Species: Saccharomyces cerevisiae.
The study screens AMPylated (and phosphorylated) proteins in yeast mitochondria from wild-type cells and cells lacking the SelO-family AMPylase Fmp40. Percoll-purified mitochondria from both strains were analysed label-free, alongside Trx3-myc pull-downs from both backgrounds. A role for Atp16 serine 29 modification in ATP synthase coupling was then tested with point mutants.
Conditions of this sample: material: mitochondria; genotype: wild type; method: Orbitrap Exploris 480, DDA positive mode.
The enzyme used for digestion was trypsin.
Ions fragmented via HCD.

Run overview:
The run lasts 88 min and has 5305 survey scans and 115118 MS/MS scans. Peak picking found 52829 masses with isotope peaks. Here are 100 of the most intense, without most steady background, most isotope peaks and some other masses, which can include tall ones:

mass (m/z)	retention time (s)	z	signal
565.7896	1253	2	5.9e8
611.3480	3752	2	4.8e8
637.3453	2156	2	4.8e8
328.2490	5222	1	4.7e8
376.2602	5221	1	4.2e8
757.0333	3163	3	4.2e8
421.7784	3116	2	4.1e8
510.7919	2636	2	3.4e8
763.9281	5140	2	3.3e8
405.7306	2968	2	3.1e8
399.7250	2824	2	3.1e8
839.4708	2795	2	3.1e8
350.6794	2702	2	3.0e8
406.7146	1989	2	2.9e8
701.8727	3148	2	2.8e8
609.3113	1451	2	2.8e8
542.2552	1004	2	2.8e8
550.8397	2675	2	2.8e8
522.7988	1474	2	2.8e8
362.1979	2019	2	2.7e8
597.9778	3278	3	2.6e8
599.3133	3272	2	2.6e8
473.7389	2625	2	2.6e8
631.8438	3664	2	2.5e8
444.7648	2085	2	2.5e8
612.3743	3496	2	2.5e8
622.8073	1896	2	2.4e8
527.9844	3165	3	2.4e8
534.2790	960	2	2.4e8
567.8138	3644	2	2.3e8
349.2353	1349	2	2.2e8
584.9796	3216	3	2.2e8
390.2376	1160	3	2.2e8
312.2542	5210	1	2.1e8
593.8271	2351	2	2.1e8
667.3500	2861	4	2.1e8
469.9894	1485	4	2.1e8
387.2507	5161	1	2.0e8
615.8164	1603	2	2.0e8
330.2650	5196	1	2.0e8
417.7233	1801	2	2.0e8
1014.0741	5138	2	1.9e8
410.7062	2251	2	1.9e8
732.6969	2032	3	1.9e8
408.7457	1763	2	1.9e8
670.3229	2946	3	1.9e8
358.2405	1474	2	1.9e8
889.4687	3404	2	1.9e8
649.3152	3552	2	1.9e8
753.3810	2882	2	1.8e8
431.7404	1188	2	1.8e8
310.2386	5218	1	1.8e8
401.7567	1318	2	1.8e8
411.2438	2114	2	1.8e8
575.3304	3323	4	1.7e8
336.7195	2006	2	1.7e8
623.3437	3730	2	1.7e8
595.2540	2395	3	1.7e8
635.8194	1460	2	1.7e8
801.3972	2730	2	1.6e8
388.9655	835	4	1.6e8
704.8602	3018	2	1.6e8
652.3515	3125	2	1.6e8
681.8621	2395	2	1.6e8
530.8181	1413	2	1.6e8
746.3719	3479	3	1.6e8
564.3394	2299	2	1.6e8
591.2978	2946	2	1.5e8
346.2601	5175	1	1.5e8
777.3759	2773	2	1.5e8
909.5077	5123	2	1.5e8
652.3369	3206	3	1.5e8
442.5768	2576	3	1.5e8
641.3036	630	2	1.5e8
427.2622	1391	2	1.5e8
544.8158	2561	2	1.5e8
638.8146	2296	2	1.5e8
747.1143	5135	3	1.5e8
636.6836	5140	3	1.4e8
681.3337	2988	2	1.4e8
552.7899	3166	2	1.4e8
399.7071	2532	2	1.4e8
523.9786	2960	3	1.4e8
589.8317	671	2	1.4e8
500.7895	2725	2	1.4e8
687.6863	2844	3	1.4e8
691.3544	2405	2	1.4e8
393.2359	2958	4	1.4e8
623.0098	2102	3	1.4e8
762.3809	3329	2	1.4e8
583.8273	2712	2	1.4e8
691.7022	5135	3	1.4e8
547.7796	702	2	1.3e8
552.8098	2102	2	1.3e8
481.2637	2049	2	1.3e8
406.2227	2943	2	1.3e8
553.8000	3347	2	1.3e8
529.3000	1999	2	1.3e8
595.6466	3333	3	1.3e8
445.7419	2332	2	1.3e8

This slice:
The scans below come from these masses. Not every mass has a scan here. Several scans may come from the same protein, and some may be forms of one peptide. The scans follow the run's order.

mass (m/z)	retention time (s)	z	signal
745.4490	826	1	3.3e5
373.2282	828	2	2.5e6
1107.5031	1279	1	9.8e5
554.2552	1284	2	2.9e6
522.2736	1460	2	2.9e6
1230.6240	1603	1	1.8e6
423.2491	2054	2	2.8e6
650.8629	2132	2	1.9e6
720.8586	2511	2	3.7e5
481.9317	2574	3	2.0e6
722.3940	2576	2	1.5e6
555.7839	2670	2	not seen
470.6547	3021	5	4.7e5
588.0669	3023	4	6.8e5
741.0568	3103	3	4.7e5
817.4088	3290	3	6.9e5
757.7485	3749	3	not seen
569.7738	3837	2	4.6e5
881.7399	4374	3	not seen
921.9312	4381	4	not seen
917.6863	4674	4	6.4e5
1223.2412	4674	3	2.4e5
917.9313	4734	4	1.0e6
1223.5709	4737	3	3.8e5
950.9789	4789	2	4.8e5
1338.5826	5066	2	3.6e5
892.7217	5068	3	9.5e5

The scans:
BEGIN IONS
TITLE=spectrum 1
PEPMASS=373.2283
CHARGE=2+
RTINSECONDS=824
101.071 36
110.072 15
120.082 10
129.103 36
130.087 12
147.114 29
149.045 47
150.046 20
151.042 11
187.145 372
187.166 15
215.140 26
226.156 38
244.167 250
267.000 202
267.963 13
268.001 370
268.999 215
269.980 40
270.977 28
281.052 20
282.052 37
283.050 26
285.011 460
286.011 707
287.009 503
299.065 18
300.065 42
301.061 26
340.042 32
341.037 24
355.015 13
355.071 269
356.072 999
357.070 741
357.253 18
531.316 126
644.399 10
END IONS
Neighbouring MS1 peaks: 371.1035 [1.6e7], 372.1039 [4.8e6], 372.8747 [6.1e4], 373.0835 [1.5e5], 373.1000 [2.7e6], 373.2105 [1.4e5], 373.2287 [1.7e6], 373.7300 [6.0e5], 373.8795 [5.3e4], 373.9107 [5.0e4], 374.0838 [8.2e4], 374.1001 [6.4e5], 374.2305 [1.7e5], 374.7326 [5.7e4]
Call: TISSIPK
Reliability: probable, 90%
Protein: Holocytochrome-c synthase (CYC3, P06182)
Fragment ions: 147.114: y(1)+; 244.167: y(2)+; 357.253: y(3)+; 531.316: y(5)+; 644.399: y(6)+; 215.140: b(2)+; 129.103: y(1)-H2O+; 130.087: y(1)-NH3+; 226.156: y(2)-H2O+; 187.145: a(2)+

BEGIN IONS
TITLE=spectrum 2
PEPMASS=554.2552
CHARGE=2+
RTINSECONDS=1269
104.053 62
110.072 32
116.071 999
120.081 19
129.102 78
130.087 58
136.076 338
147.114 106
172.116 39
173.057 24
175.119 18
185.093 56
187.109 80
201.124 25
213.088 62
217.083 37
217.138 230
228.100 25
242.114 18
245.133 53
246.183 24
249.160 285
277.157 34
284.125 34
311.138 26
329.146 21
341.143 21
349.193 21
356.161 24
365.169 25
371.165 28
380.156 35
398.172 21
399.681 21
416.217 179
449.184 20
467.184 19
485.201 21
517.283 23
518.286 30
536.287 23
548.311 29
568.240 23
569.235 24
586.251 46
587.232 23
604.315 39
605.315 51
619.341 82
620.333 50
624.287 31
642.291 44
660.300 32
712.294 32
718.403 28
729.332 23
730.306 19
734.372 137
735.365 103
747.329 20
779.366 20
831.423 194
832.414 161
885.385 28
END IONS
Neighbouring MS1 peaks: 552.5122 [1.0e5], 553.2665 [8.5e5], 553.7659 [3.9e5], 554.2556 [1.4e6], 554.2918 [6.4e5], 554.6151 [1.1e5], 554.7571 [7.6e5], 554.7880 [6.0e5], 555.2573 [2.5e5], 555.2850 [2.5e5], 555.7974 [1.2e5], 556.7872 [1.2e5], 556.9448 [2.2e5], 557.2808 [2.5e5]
Call: MISGPSSSSSAP
Reliability: probable, 90%
Protein: Holocytochrome-c synthase (CYC3, P06182)
Fragment ions: 116.071: y(1)+; 187.109: y(2)+; 245.133: b(2)+; 660.300: b(7)+; 642.291: b(7)-H2O+; 729.332: b(8)-H2O+; 217.138: a(2)+; 242.114: int SGP; 329.146: int SGPS; 104.053: Imm-M

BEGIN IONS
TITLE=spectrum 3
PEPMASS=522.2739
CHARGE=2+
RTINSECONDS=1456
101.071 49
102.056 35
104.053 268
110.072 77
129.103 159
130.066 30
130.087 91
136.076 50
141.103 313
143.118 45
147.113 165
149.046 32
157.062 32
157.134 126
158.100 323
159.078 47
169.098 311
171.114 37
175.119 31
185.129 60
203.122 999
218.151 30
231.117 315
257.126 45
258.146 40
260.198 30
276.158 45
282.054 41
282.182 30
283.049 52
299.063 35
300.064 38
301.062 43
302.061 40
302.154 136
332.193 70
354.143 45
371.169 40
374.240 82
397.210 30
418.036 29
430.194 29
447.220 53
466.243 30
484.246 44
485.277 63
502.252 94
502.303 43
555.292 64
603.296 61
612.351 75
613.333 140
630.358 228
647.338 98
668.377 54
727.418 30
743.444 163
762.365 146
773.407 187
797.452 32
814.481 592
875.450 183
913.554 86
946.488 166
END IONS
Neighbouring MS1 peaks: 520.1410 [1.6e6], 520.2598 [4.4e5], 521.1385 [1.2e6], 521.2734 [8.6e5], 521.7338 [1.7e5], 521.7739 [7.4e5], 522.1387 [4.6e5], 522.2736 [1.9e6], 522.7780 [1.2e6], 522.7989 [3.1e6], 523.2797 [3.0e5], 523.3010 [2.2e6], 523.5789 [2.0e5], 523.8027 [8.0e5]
Call: PALDSLDNAK
Reliability: secure, 99%
Protein: Holocytochrome-c synthase (CYC3, P06182)
Fragment ions: 147.113: y(1)+; 218.151: y(2)+; 332.193: y(3)+; 447.220: y(4)+; 647.338: y(6)+; 762.365: y(7)+; 875.450: y(8)+; 946.488: y(9)+; 169.098: b(2)+; 282.182: b(3)+; 397.210: b(4)+; 484.246: b(5)+; 129.103: y(1)-H2O+; 130.087: y(1)-NH3+; 430.194: y(4)-NH3+; 141.103: a(2)+

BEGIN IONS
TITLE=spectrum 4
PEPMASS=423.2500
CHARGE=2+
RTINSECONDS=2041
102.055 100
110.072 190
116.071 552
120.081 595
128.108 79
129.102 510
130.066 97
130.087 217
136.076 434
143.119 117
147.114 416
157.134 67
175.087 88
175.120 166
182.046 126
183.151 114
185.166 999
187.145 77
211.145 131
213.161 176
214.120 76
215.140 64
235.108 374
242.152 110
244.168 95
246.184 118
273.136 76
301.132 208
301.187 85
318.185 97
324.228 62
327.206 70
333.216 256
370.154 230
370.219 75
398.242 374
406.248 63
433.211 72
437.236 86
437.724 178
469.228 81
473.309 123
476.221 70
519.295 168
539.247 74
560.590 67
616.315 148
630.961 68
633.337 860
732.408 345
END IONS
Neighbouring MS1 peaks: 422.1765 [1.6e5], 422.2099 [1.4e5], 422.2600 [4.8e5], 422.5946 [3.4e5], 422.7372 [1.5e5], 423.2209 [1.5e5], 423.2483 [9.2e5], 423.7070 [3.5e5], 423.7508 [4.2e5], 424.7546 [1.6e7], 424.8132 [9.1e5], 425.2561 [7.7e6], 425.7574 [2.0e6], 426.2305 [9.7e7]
Call: LVNWSVK
Reliability: secure, 99%
Protein: Valine--tRNA ligase, mitochondrial (VAS1, P07806)
Fragment ions: 147.114: y(1)+; 246.184: y(2)+; 333.216: y(3)+; 519.295: y(4)+; 633.337: y(5)+; 732.408: y(6)+; 213.161: b(2)+; 327.206: b(3)+; 129.102: y(1)-H2O+; 130.087: y(1)-NH3+; 616.315: y(5)-NH3+; 185.166: a(2)+

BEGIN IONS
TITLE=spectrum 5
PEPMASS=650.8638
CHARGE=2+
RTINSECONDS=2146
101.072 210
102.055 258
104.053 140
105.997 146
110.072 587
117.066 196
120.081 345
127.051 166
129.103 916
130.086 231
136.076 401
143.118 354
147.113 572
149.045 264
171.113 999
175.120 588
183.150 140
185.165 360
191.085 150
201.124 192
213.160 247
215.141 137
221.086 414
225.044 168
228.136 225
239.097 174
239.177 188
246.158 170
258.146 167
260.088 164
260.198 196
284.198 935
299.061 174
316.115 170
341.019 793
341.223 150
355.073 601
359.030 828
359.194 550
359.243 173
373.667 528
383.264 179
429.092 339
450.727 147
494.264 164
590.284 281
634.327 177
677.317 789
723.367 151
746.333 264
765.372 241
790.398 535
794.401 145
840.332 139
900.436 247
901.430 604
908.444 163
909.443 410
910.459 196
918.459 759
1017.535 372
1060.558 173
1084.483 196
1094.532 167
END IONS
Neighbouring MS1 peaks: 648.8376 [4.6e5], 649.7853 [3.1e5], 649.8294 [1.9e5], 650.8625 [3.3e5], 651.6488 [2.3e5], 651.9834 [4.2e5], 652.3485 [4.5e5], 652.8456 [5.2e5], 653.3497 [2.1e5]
Call: VALVQLSGSSPDK
Reliability: secure, 99%
Protein: Omega-amidase NIT3 (NIT3, P49954)
Fragment ions: 147.113: y(1)+; 359.194: y(3)+; 590.284: y(6)+; 677.317: y(7)+; 790.398: y(8)+; 918.459: y(9)+; 1017.535: y(10)+; 171.113: b(2)+; 284.198: b(3)+; 383.264: b(4)+; 129.103: y(1)-H2O+; 130.086: y(1)-NH3+; 900.436: y(9)-H2O+; 901.430: y(9)-NH3+; 450.727: y(9)-H2O++; 143.118: a(2)+; 258.146: int LSG; 341.223: int LVQ; 101.072: Imm-Q

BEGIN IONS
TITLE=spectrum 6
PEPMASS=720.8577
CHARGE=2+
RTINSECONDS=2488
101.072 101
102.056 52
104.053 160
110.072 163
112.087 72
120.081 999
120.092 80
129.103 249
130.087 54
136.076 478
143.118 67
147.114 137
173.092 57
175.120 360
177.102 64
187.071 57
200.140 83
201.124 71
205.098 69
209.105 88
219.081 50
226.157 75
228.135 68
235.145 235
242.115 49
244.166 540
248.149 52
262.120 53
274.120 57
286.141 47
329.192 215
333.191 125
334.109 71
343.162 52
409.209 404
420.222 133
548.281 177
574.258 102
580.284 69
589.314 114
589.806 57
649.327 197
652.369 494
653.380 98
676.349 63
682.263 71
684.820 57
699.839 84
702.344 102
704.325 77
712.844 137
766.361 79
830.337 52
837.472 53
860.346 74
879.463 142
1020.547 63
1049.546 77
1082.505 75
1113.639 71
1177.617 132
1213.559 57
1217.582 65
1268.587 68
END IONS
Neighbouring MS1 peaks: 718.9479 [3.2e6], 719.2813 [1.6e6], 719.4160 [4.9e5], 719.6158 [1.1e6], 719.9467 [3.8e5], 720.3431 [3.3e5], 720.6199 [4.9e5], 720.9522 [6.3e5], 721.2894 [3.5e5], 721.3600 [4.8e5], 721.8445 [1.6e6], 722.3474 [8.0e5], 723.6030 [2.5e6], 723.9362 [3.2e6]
Call: MSDLDNLPPVDPK
Reliability: secure, 99%
Protein: Valine--tRNA ligase, mitochondrial (VAS1, P07806)
Fragment ions: 147.114: y(1)+; 244.166: y(2)+; 652.369: y(6)+; 219.081: b(2)+; 334.109: b(3)+; 129.103: y(1)-H2O+; 130.087: y(1)-NH3+; 226.157: y(2)-H2O+; 104.053: Imm-M

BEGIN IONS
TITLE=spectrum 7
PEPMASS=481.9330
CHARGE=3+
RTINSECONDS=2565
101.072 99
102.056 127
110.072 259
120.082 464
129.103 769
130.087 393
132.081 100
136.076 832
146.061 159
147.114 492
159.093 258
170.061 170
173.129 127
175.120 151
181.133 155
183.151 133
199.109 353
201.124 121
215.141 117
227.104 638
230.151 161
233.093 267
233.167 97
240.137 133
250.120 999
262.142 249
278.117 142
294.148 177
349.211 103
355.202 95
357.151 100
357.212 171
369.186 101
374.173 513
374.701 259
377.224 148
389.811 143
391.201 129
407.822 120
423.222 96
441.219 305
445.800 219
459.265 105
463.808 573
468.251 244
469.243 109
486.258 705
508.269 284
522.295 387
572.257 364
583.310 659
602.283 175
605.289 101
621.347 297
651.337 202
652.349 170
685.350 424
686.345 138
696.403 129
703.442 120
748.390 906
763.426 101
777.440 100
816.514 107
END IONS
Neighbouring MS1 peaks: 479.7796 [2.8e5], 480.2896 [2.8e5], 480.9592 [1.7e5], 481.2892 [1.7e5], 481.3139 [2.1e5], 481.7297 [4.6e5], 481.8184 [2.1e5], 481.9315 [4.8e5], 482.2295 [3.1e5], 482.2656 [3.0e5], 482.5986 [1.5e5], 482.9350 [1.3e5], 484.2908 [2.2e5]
Call: KEVEPIPEFIDK
Reliability: secure, 99%
Protein: Valine--tRNA ligase, mitochondrial (VAS1, P07806)
Fragment ions: 147.114: y(1)+; 262.142: y(2)+; 522.295: y(4)+; 651.337: y(5)+; 748.390: y(6)+; 374.701: y(6)++; 357.212: b(3)+; 486.258: b(4)+; 583.310: b(5)+; 696.403: b(6)+; 129.103: y(1)-H2O+; 130.087: y(1)-NH3+; 240.137: b(2)-H2O+; 468.251: b(4)-H2O+; 230.151: a(2)+; 374.173: int PEF; 602.283: int PEFID; 102.056: Imm-E; 120.082: Imm-F

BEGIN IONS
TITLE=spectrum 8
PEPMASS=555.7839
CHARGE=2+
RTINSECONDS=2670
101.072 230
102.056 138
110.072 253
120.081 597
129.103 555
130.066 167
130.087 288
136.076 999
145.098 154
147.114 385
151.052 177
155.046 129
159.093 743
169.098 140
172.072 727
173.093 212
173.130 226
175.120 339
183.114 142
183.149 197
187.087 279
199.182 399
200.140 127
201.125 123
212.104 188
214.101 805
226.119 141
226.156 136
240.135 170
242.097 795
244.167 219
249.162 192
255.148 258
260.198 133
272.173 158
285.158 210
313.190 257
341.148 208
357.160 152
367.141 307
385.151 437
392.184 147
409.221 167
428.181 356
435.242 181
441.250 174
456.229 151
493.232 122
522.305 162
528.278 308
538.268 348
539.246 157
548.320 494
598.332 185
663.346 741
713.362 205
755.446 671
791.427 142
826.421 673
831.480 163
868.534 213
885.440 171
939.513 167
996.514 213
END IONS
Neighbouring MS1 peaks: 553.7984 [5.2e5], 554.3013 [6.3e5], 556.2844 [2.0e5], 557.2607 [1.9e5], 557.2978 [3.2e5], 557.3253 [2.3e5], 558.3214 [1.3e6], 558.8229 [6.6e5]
Call: GNLYDIYPR
Reliability: secure, 99%
Protein: Intron-encoded DNA endonuclease aI5 alpha (AI5_ALPHA, Q9ZZX1)
Fragment ions: 175.120: y(1)+; 272.173: y(2)+; 435.242: y(3)+; 548.320: y(4)+; 663.346: y(5)+; 826.421: y(6)+; 172.072: b(2)+; 285.158: b(3)+; 255.148: y(2)-NH3+; 155.046: b(2)-NH3+; 392.184: int LYD; 136.076: Imm-Y

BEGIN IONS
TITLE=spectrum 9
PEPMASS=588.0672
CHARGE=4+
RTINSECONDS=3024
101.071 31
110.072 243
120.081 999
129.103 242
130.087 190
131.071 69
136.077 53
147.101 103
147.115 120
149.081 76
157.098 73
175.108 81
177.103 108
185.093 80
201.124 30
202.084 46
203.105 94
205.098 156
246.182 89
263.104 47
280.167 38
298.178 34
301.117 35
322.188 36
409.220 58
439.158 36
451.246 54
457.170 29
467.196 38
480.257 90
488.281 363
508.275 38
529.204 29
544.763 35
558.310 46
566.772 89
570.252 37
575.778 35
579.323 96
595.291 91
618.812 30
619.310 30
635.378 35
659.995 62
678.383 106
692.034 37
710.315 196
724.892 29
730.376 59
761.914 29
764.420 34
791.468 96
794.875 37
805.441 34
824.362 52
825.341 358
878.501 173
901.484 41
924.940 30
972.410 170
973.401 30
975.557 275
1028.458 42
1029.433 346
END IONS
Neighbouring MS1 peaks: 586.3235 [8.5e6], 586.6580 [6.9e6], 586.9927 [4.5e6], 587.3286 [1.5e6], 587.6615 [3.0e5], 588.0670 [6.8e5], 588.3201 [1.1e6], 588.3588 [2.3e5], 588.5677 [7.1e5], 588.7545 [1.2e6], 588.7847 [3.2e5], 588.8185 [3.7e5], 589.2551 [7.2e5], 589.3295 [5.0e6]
Call: KFLDSVHHAGGSIVHEFDIIK
Reliability: probable, 90%
Protein: Protease B inhibitor 2 (PBI2, P0CT04)
Fragment ions: 147.115: y(1)+; 635.378: y(5)+; 764.420: y(6)+; 901.484: y(7)+; 451.246: y(7)++; 761.914: y(14)++; 508.275: y(14)+++; 692.034: y(19)+++; 618.812: b(12)++; 724.892: b(14)++; 129.103: y(1)-H2O+; 130.087: y(1)-NH3+; 202.084: int GGS; 110.072: Imm-H; 120.081: Imm-F; 619.310: b(12)++ isotope

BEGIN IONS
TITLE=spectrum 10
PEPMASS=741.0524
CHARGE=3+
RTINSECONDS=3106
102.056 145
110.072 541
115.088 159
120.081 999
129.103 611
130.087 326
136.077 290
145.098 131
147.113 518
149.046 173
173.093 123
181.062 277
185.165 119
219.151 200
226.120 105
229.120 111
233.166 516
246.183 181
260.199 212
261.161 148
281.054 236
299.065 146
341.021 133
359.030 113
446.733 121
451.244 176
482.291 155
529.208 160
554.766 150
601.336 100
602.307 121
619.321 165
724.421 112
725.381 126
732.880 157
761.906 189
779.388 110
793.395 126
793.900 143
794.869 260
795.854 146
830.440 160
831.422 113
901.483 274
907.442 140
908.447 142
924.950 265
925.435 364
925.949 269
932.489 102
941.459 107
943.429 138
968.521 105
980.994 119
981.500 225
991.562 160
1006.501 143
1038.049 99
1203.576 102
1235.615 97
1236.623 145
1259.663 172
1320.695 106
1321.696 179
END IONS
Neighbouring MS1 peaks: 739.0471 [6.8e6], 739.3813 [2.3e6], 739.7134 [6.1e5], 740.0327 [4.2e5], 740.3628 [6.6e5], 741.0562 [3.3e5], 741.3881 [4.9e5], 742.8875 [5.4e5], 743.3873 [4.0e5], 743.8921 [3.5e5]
Compared with scan 9, the neutral mass is about 128.10 Da lighter. The peaks in common include scan 9's y(1)+, y(7)+, y(7)++ and y(14)++. Moved by the same mass, divided by the ion's charge: that scan's b(12)++ to 554.766 (b(11)++ here).
Call: FLDSVHHAGGSIVHEFDIIK
Reliability: secure, 99%
Protein: Protease B inhibitor 2 (PBI2, P0CT04)
Fragment ions: 147.113: y(1)+; 260.199: y(2)+; 901.483: y(7)+; 451.244: y(7)++; 761.906: y(14)++; 830.440: y(15)++; 980.994: y(18)++; 261.161: b(2)+; 907.442: b(8)+; 554.766: b(11)++; 1320.695: b(13)+; 793.900: b(15)++; 924.950: b(17)++; 129.103: y(1)-H2O+; 130.087: y(1)-NH3+; 602.307: b(12)-H2O++; 233.166: a(2)+; 229.120: int LD; 529.208: int HEFD; 102.056: Imm-E; 110.072: Imm-H; 120.081: Imm-F; 908.447: b(8)+ isotope; 981.500: y(18)++ isotope

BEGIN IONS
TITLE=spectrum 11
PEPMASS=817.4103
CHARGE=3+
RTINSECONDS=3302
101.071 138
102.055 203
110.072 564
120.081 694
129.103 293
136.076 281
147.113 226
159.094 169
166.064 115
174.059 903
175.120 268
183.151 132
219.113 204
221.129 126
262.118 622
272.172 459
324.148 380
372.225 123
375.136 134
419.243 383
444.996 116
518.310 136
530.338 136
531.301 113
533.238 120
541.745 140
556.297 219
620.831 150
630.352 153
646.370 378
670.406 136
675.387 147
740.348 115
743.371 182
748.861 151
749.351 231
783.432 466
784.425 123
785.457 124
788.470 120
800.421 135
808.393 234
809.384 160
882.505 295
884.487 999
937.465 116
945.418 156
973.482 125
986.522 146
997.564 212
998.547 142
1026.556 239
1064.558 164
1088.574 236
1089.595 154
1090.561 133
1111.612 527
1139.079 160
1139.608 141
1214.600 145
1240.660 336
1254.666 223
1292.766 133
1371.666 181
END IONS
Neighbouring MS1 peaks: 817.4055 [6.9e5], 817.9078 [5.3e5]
Call: WHDSFTTAHLDLGSPSELPIAR
Reliability: favoured, 65%
Fragment ions: 175.120: y(1)+; 785.457: y(7)+; 882.505: y(8)+; 1026.556: y(10)+; 1254.666: y(12)+; 324.148: b(2)+; 675.387: y(13)-H2O++; 533.238: b(9)-H2O++; 102.055: Imm-E; 110.072: Imm-H; 120.081: Imm-F; 159.094: Imm-W

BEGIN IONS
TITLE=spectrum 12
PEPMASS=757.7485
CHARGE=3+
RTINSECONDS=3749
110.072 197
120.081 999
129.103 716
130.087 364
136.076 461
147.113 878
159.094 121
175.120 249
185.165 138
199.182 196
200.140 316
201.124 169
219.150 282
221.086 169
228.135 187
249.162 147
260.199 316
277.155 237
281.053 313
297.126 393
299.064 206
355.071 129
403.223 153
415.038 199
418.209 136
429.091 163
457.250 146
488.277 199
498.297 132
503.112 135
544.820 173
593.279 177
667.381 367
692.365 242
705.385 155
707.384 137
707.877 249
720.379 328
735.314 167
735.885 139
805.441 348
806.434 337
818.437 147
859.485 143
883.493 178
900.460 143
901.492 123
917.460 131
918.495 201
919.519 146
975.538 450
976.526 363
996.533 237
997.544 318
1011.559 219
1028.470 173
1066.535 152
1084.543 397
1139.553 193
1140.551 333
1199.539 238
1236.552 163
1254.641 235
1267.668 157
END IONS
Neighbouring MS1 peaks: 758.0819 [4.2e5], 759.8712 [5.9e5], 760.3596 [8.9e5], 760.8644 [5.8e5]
Call: SRHPDVILGIVSNTDPIFYK
Reliability: probable, 90%
Protein: Uncharacterized protein YMR130W (YMR130W, Q04223)
Fragment ions: 147.113: y(1)+; 457.250: y(3)+; 667.381: y(5)+; 1084.543: y(9)+; 593.279: b(5)+; 805.441: b(7)+; 403.223: b(7)++; 975.538: b(9)+; 488.277: b(9)++; 544.820: b(10)++; 129.103: y(1)-H2O+; 130.087: y(1)-NH3+; 277.155: y(4)-NH3++; 1066.535: y(9)-H2O+; 901.492: b(8)-NH3+; 110.072: Imm-H; 120.081: Imm-F; 136.076: Imm-Y

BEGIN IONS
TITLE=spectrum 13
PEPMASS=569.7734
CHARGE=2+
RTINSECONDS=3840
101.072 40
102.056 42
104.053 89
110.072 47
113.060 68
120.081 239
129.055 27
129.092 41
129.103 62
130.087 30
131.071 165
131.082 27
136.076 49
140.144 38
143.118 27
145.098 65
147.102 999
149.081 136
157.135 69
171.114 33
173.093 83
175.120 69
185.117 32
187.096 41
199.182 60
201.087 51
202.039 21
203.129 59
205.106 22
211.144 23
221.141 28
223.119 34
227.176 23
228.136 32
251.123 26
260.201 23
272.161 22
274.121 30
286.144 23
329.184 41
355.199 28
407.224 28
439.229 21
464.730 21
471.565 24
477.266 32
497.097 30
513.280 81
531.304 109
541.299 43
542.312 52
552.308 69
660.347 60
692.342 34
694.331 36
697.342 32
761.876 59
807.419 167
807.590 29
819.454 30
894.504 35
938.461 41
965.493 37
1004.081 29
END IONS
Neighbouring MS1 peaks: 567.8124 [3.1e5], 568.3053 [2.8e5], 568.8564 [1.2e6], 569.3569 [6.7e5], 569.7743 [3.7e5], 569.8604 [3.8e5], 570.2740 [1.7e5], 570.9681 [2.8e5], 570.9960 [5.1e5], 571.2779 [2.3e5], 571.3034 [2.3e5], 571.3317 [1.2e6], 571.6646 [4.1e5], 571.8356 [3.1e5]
Call: EAMFEGWIR
Reliability: secure, 99%
Protein: Aromatic amino acid aminotransferase 2 (ARO9, P38840)
Fragment ions: 175.120: y(1)+; 531.304: y(4)+; 660.347: y(5)+; 807.419: y(6)+; 938.461: y(7)+; 201.087: b(2)+; 102.056: a(1)+; 173.093: a(2)+; 104.053: Imm-M; 120.081: Imm-F

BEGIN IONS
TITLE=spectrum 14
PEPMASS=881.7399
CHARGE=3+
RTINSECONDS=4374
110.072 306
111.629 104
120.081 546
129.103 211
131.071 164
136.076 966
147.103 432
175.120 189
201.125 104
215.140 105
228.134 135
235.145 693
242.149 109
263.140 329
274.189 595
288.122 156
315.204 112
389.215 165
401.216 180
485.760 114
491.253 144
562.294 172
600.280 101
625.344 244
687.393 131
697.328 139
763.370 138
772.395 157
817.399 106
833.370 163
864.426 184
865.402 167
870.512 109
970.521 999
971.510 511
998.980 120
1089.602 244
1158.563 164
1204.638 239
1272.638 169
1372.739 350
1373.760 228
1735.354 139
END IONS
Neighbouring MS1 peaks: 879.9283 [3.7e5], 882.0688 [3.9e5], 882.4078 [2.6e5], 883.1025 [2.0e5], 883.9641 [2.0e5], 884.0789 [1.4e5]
Call: YVLDFYGGPDDENGMPTFHVDVR
Reliability: probable, 90%
Protein: Holocytochrome-c synthase (CYC3, P06182)
Fragment ions: 175.120: y(1)+; 274.189: y(2)+; 389.215: y(3)+; 625.344: y(5)+; 970.521: y(8)+; 485.760: y(8)++; 263.140: b(2)+; 491.253: b(4)+; 235.145: a(2)+; 697.328: int PTFHVD; 110.072: Imm-H; 120.081: Imm-F; 136.076: Imm-Y

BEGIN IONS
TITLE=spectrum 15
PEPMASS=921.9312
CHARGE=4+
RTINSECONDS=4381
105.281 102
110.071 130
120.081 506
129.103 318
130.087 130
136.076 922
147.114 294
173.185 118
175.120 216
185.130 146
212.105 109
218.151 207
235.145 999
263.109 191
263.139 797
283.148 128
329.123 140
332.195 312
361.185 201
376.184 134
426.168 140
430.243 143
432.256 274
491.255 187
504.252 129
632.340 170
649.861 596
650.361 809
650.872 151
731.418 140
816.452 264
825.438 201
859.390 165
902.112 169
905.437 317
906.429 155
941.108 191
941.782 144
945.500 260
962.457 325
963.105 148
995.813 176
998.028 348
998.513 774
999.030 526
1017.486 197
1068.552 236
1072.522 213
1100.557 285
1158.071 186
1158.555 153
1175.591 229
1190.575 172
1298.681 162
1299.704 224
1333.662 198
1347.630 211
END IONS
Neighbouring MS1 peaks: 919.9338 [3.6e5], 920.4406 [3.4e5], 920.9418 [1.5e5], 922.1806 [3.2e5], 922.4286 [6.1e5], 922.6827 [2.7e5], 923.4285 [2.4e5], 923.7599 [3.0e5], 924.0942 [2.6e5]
Call: YVLDFYGGPDDEN(deam)GM(ox)PTFHVDVRPALDSLDNAK
Reliability: outside chance, 35%
Protein: Holocytochrome-c synthase (CYC3, P06182), if the peptide is right
Fragment ions: 147.114: y(1)+; 218.151: y(2)+; 332.195: y(3)+; 649.861: y(12)++; 825.438: y(15)++; 998.028: y(18)++; 263.139: b(2)+; 491.255: b(4)+; 129.103: y(1)-H2O+; 130.087: y(1)-NH3+; 235.145: a(2)+; 212.105: int GGP; 426.168: int DFY; 110.071: Imm-H; 120.081: Imm-F; 136.076: Imm-Y; 650.361: y(12)++ isotope

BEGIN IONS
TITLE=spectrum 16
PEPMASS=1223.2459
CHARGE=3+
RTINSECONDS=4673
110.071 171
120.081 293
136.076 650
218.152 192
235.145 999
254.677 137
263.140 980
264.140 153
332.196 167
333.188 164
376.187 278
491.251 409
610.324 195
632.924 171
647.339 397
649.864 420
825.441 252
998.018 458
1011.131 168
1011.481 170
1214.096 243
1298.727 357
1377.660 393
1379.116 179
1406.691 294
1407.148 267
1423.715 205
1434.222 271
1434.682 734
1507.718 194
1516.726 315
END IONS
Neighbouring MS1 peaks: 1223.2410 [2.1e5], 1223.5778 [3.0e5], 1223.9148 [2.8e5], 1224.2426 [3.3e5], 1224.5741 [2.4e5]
Relative to scan 14, the neutral mass is about 1024.52 Da heavier. The peaks in common include that scan's b(2)+ and b(4)+. Shifted by that mass, divided by the ion's charge: that scan's y(2)+ to 1298.727 (y(12)+ here), y(8)++ to 998.018 (y(18)++ here).
Call: YVLDFYGGPDDENGMPTFHVDVRPALDSLDNAK
Reliability: probable, 90%
Protein: Holocytochrome-c synthase (CYC3, P06182)
Fragment ions: 218.152: y(2)+; 332.196: y(3)+; 647.339: y(6)+; 1298.727: y(12)+; 649.864: y(12)++; 825.441: y(15)++; 998.018: y(18)++; 263.140: b(2)+; 491.251: b(4)+; 235.145: a(2)+; 110.071: Imm-H; 120.081: Imm-F; 136.076: Imm-Y

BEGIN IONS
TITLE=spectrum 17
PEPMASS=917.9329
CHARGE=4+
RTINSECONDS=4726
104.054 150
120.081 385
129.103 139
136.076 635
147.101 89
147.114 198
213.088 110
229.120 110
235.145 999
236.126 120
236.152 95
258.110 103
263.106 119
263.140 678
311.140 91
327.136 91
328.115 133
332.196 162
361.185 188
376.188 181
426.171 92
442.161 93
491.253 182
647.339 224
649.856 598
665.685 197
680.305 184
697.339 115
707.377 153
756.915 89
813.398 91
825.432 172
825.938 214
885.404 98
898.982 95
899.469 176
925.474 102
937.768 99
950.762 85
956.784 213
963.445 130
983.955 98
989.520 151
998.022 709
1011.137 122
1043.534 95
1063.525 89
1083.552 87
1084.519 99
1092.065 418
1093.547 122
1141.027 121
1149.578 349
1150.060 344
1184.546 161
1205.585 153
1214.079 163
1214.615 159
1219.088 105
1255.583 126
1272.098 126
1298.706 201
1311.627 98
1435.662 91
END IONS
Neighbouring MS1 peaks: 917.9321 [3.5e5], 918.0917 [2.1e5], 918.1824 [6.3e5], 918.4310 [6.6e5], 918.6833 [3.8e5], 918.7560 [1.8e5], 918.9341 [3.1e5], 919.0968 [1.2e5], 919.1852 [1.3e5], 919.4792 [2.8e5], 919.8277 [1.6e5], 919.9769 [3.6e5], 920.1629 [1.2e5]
Compared with scan 16, the neutral mass is about 0.99 Da heavier. The peaks in common include that scan's b(2)+, b(4)+, y(3)+, y(6)+, y(12)+, y(12)++, y(15)++ and y(18)++.
Call: YVLDFYGGPDDEN(deam)GMPTFHVDVRPALDSLDNAK
Reliability: probable, 95%
Protein: Holocytochrome-c synthase (CYC3, P06182)
Fragment ions: 147.114: y(1)+; 332.196: y(3)+; 647.339: y(6)+; 1043.534: y(10)+; 1298.706: y(12)+; 649.856: y(12)++; 707.377: y(13)++; 756.915: y(14)++; 825.432: y(15)++; 898.982: y(16)++; 998.022: y(18)++; 665.685: y(18)+++; 1063.525: y(19)++; 1092.065: y(20)++; 1149.578: y(21)++; 1214.079: y(22)++; 937.768: y(26)+++; 956.784: y(27)+++; 1011.137: y(28)+++; 263.140: b(2)+; 491.253: b(4)+; 129.103: y(1)-H2O+; 989.520: y(18)-NH3++; 1083.552: y(20)-NH3++; 1205.585: y(22)-NH3++; 235.145: a(2)+; 213.088: int PD; 229.120: int LD; 263.106: int DF; 311.140: int FY; 328.115: int PDD; 376.188: int LDF; 426.171: int DFY; 104.054: Imm-M; 120.081: Imm-F; 136.076: Imm-Y; 825.938: y(15)++ isotope

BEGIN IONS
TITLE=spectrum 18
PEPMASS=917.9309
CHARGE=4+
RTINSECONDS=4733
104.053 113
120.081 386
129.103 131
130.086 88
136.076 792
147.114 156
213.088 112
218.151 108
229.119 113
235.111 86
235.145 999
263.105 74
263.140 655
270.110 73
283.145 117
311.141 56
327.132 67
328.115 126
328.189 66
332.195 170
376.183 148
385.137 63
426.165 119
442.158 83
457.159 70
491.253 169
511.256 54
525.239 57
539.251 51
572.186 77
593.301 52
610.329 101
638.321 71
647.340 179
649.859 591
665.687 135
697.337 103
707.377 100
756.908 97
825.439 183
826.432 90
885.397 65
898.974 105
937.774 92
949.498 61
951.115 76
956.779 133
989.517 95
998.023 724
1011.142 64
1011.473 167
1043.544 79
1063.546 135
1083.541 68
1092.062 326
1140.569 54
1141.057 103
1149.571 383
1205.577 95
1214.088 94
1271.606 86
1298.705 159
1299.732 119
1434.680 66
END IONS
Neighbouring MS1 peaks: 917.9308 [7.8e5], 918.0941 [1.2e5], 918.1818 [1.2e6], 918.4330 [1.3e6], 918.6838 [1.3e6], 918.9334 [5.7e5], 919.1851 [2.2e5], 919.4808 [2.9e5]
The same precursor as scan 17 and at about the same time. Recurring here: scan 17's y(18)+++, y(19)++, y(20)++, y(21)++, y(22)++, y(26)+++, y(27)+++ and y(28)+++.
Call: YVLDFYGGPDDEN(deam)GMPTFHVDVRPALDSLDNAK
Reliability: secure, 98%
Protein: Holocytochrome-c synthase (CYC3, P06182)
Fragment ions: 147.114: y(1)+; 218.151: y(2)+; 332.195: y(3)+; 647.340: y(6)+; 1043.544: y(10)+; 1298.705: y(12)+; 649.859: y(12)++; 707.377: y(13)++; 756.908: y(14)++; 825.439: y(15)++; 898.974: y(16)++; 949.498: y(17)++; 998.023: y(18)++; 665.687: y(18)+++; 1063.546: y(19)++; 1092.062: y(20)++; 1149.571: y(21)++; 1214.088: y(22)++; 1271.606: y(23)++; 937.774: y(26)+++; 1434.680: y(27)++; 956.779: y(27)+++; 1011.142: y(28)+++; 263.140: b(2)+; 491.253: b(4)+; 638.321: b(5)+; 129.103: y(1)-H2O+; 130.086: y(1)-NH3+; 989.517: y(18)-NH3++; 1083.541: y(20)-NH3++; 1140.569: y(21)-H2O++; 1141.057: y(21)-NH3++; 1205.577: y(22)-NH3++; 235.145: a(2)+; 610.329: a(5)+; 213.088: int PD; 229.119: int LD; 235.111: int DF-CO; 263.105: int DF; 270.110: int GPD; 283.145: int FY-CO; 311.141: int FY; 327.132: int GGPD; 328.115: int PDD; 328.189: int VLD; 385.137: int GPDD; 457.159: int PDDE; 539.251: int LDFY; 572.186: int PDDEN(deam); 697.337: int PTFHVD; 104.053: Imm-M; 120.081: Imm-F; 136.076: Imm-Y; 1011.473: y(28)+++ isotope

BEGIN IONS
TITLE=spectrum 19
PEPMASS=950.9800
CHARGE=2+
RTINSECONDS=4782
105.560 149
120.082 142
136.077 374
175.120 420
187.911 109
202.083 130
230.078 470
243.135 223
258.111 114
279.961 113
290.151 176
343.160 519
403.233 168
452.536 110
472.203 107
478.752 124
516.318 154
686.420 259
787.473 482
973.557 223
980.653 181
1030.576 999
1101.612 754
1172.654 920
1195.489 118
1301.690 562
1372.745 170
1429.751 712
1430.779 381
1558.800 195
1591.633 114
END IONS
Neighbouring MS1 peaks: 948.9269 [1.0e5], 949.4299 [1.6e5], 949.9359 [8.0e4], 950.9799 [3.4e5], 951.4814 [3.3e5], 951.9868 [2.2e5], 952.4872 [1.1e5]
Call: NDLEGAEAAGWTGILLDR
Reliability: secure, 99%
Protein: Uncharacterized protein YMR130W (YMR130W, Q04223)
Fragment ions: 175.120: y(1)+; 290.151: y(2)+; 403.233: y(3)+; 516.318: y(4)+; 686.420: y(6)+; 787.473: y(7)+; 973.557: y(8)+; 1030.576: y(9)+; 1101.612: y(10)+; 1172.654: y(11)+; 1301.690: y(12)+; 1372.745: y(13)+; 1429.751: y(14)+; 1558.800: y(15)+; 230.078: b(2)+; 343.160: b(3)+; 472.203: b(4)+; 202.083: a(2)+; 243.135: int LE; 258.111: int EGA

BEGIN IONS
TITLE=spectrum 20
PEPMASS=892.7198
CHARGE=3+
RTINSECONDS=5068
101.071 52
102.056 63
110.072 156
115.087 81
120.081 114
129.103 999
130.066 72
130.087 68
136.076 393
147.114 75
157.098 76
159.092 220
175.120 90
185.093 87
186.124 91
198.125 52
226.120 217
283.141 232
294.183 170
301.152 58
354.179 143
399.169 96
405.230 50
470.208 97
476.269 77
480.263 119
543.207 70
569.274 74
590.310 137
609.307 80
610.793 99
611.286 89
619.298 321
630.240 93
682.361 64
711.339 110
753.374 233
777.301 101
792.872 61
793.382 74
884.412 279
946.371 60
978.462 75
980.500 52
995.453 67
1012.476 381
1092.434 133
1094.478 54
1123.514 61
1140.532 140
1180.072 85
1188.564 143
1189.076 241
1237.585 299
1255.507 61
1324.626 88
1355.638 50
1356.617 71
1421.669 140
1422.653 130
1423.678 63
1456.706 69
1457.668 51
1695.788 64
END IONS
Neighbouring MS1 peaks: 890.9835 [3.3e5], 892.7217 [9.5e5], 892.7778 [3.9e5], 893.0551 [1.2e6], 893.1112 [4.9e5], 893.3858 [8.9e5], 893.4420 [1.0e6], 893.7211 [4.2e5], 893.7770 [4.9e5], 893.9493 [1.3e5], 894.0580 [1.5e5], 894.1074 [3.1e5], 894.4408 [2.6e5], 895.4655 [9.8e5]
Call: SPDSNEFWEYPSPQQMYNAMVR
Reliability: probable, 90%
Protein: Holocytochrome-c synthase (CYC3, P06182)
Fragment ions: 175.120: y(1)+; 405.230: y(3)+; 476.269: y(4)+; 590.310: y(5)+; 753.374: y(6)+; 884.412: y(7)+; 1012.476: y(8)+; 1140.532: y(9)+; 1237.585: y(10)+; 619.298: y(10)++; 1324.626: y(11)+; 1421.669: y(12)+; 711.339: y(12)++; 792.872: y(13)++; 185.093: b(2)+; 630.240: b(6)+; 777.301: b(7)+; 1092.434: b(9)+; 1255.507: b(10)+; 995.453: y(8)-NH3+; 1123.514: y(9)-NH3+; 946.371: b(8)-NH3+; 157.098: a(2)+; 198.125: int PQ-CO; 226.120: int PQ; 354.179: int PQQ; 543.207: int PDSNE; 101.071: Imm-Q; 102.056: Imm-E; 120.081: Imm-F; 136.076: Imm-Y; 159.092: Imm-W

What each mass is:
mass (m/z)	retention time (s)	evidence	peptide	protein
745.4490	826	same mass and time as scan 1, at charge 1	TISSIPK	CYC3
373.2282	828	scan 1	TISSIPK	CYC3
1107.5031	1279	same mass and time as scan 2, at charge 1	MISGPSSSSSAP	CYC3
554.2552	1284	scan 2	MISGPSSSSSAP	CYC3
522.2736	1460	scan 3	PALDSLDNAK	CYC3
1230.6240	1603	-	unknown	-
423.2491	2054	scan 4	LVNWSVK	VAS1
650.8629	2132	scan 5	VALVQLSGSSPDK	NIT3
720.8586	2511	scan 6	MSDLDNLPPVDPK	VAS1
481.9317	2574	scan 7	KEVEPIPEFIDK	VAS1
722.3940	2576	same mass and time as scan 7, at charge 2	KEVEPIPEFIDK	VAS1
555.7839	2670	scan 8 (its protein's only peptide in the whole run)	GNLYDIYPR	AI5_ALPHA (rests on one peptide)
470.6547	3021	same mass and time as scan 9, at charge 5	KFLDSVHHAGGSIVHEFDIIK	PBI2
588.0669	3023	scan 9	KFLDSVHHAGGSIVHEFDIIK	PBI2
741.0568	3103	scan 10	FLDSVHHAGGSIVHEFDIIK	PBI2
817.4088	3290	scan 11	WHDSFTTAHLDLGSPSELPIAR (uncertain)	-
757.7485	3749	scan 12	SRHPDVILGIVSNTDPIFYK	YMR130W
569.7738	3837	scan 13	EAMFEGWIR	ARO9
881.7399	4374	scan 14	YVLDFYGGPDDENGMPTFHVDVR	CYC3
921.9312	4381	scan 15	YVLDFYGGPDDEN(deam)GM(ox)PTFHVDVRPALDSLDNAK (only a guess)	CYC3, if the peptide is right
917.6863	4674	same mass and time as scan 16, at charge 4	YVLDFYGGPDDENGMPTFHVDVRPALDSLDNAK	CYC3
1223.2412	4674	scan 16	YVLDFYGGPDDENGMPTFHVDVRPALDSLDNAK	CYC3
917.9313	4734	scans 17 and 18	YVLDFYGGPDDEN(deam)GMPTFHVDVRPALDSLDNAK	CYC3
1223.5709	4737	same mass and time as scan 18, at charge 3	YVLDFYGGPDDEN(deam)GMPTFHVDVRPALDSLDNAK	CYC3
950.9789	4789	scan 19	NDLEGAEAAGWTGILLDR	YMR130W
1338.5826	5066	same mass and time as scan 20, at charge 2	SPDSNEFWEYPSPQQMYNAMVR	CYC3
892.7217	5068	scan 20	SPDSNEFWEYPSPQQMYNAMVR	CYC3

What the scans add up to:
- Scans 1, 2, 3, 14, 16, 17, 18 and 20: 6 peptides of Holocytochrome-c synthase (CYC3, P06182). These scans cover residues 78-106, 216-248 and 258-269 of its 269 residues. Scan 15 may belong here too.
- Scans 4, 6 and 7: 3 peptides of Valine--tRNA ligase, mitochondrial (VAS1, P07806). These scans cover residues 47-59, 117-128 and 320-326 of its 1104 residues.
- Scans 9 and 10: 2 peptides of Protease B inhibitor 2 (PBI2, P0CT04). These scans cover residues 20-40 of its 75 residues.
- Scans 12 and 19: 2 peptides of Uncharacterized protein YMR130W (YMR130W, Q04223). These scans cover residues 135-154 and 221-238 of its 302 residues.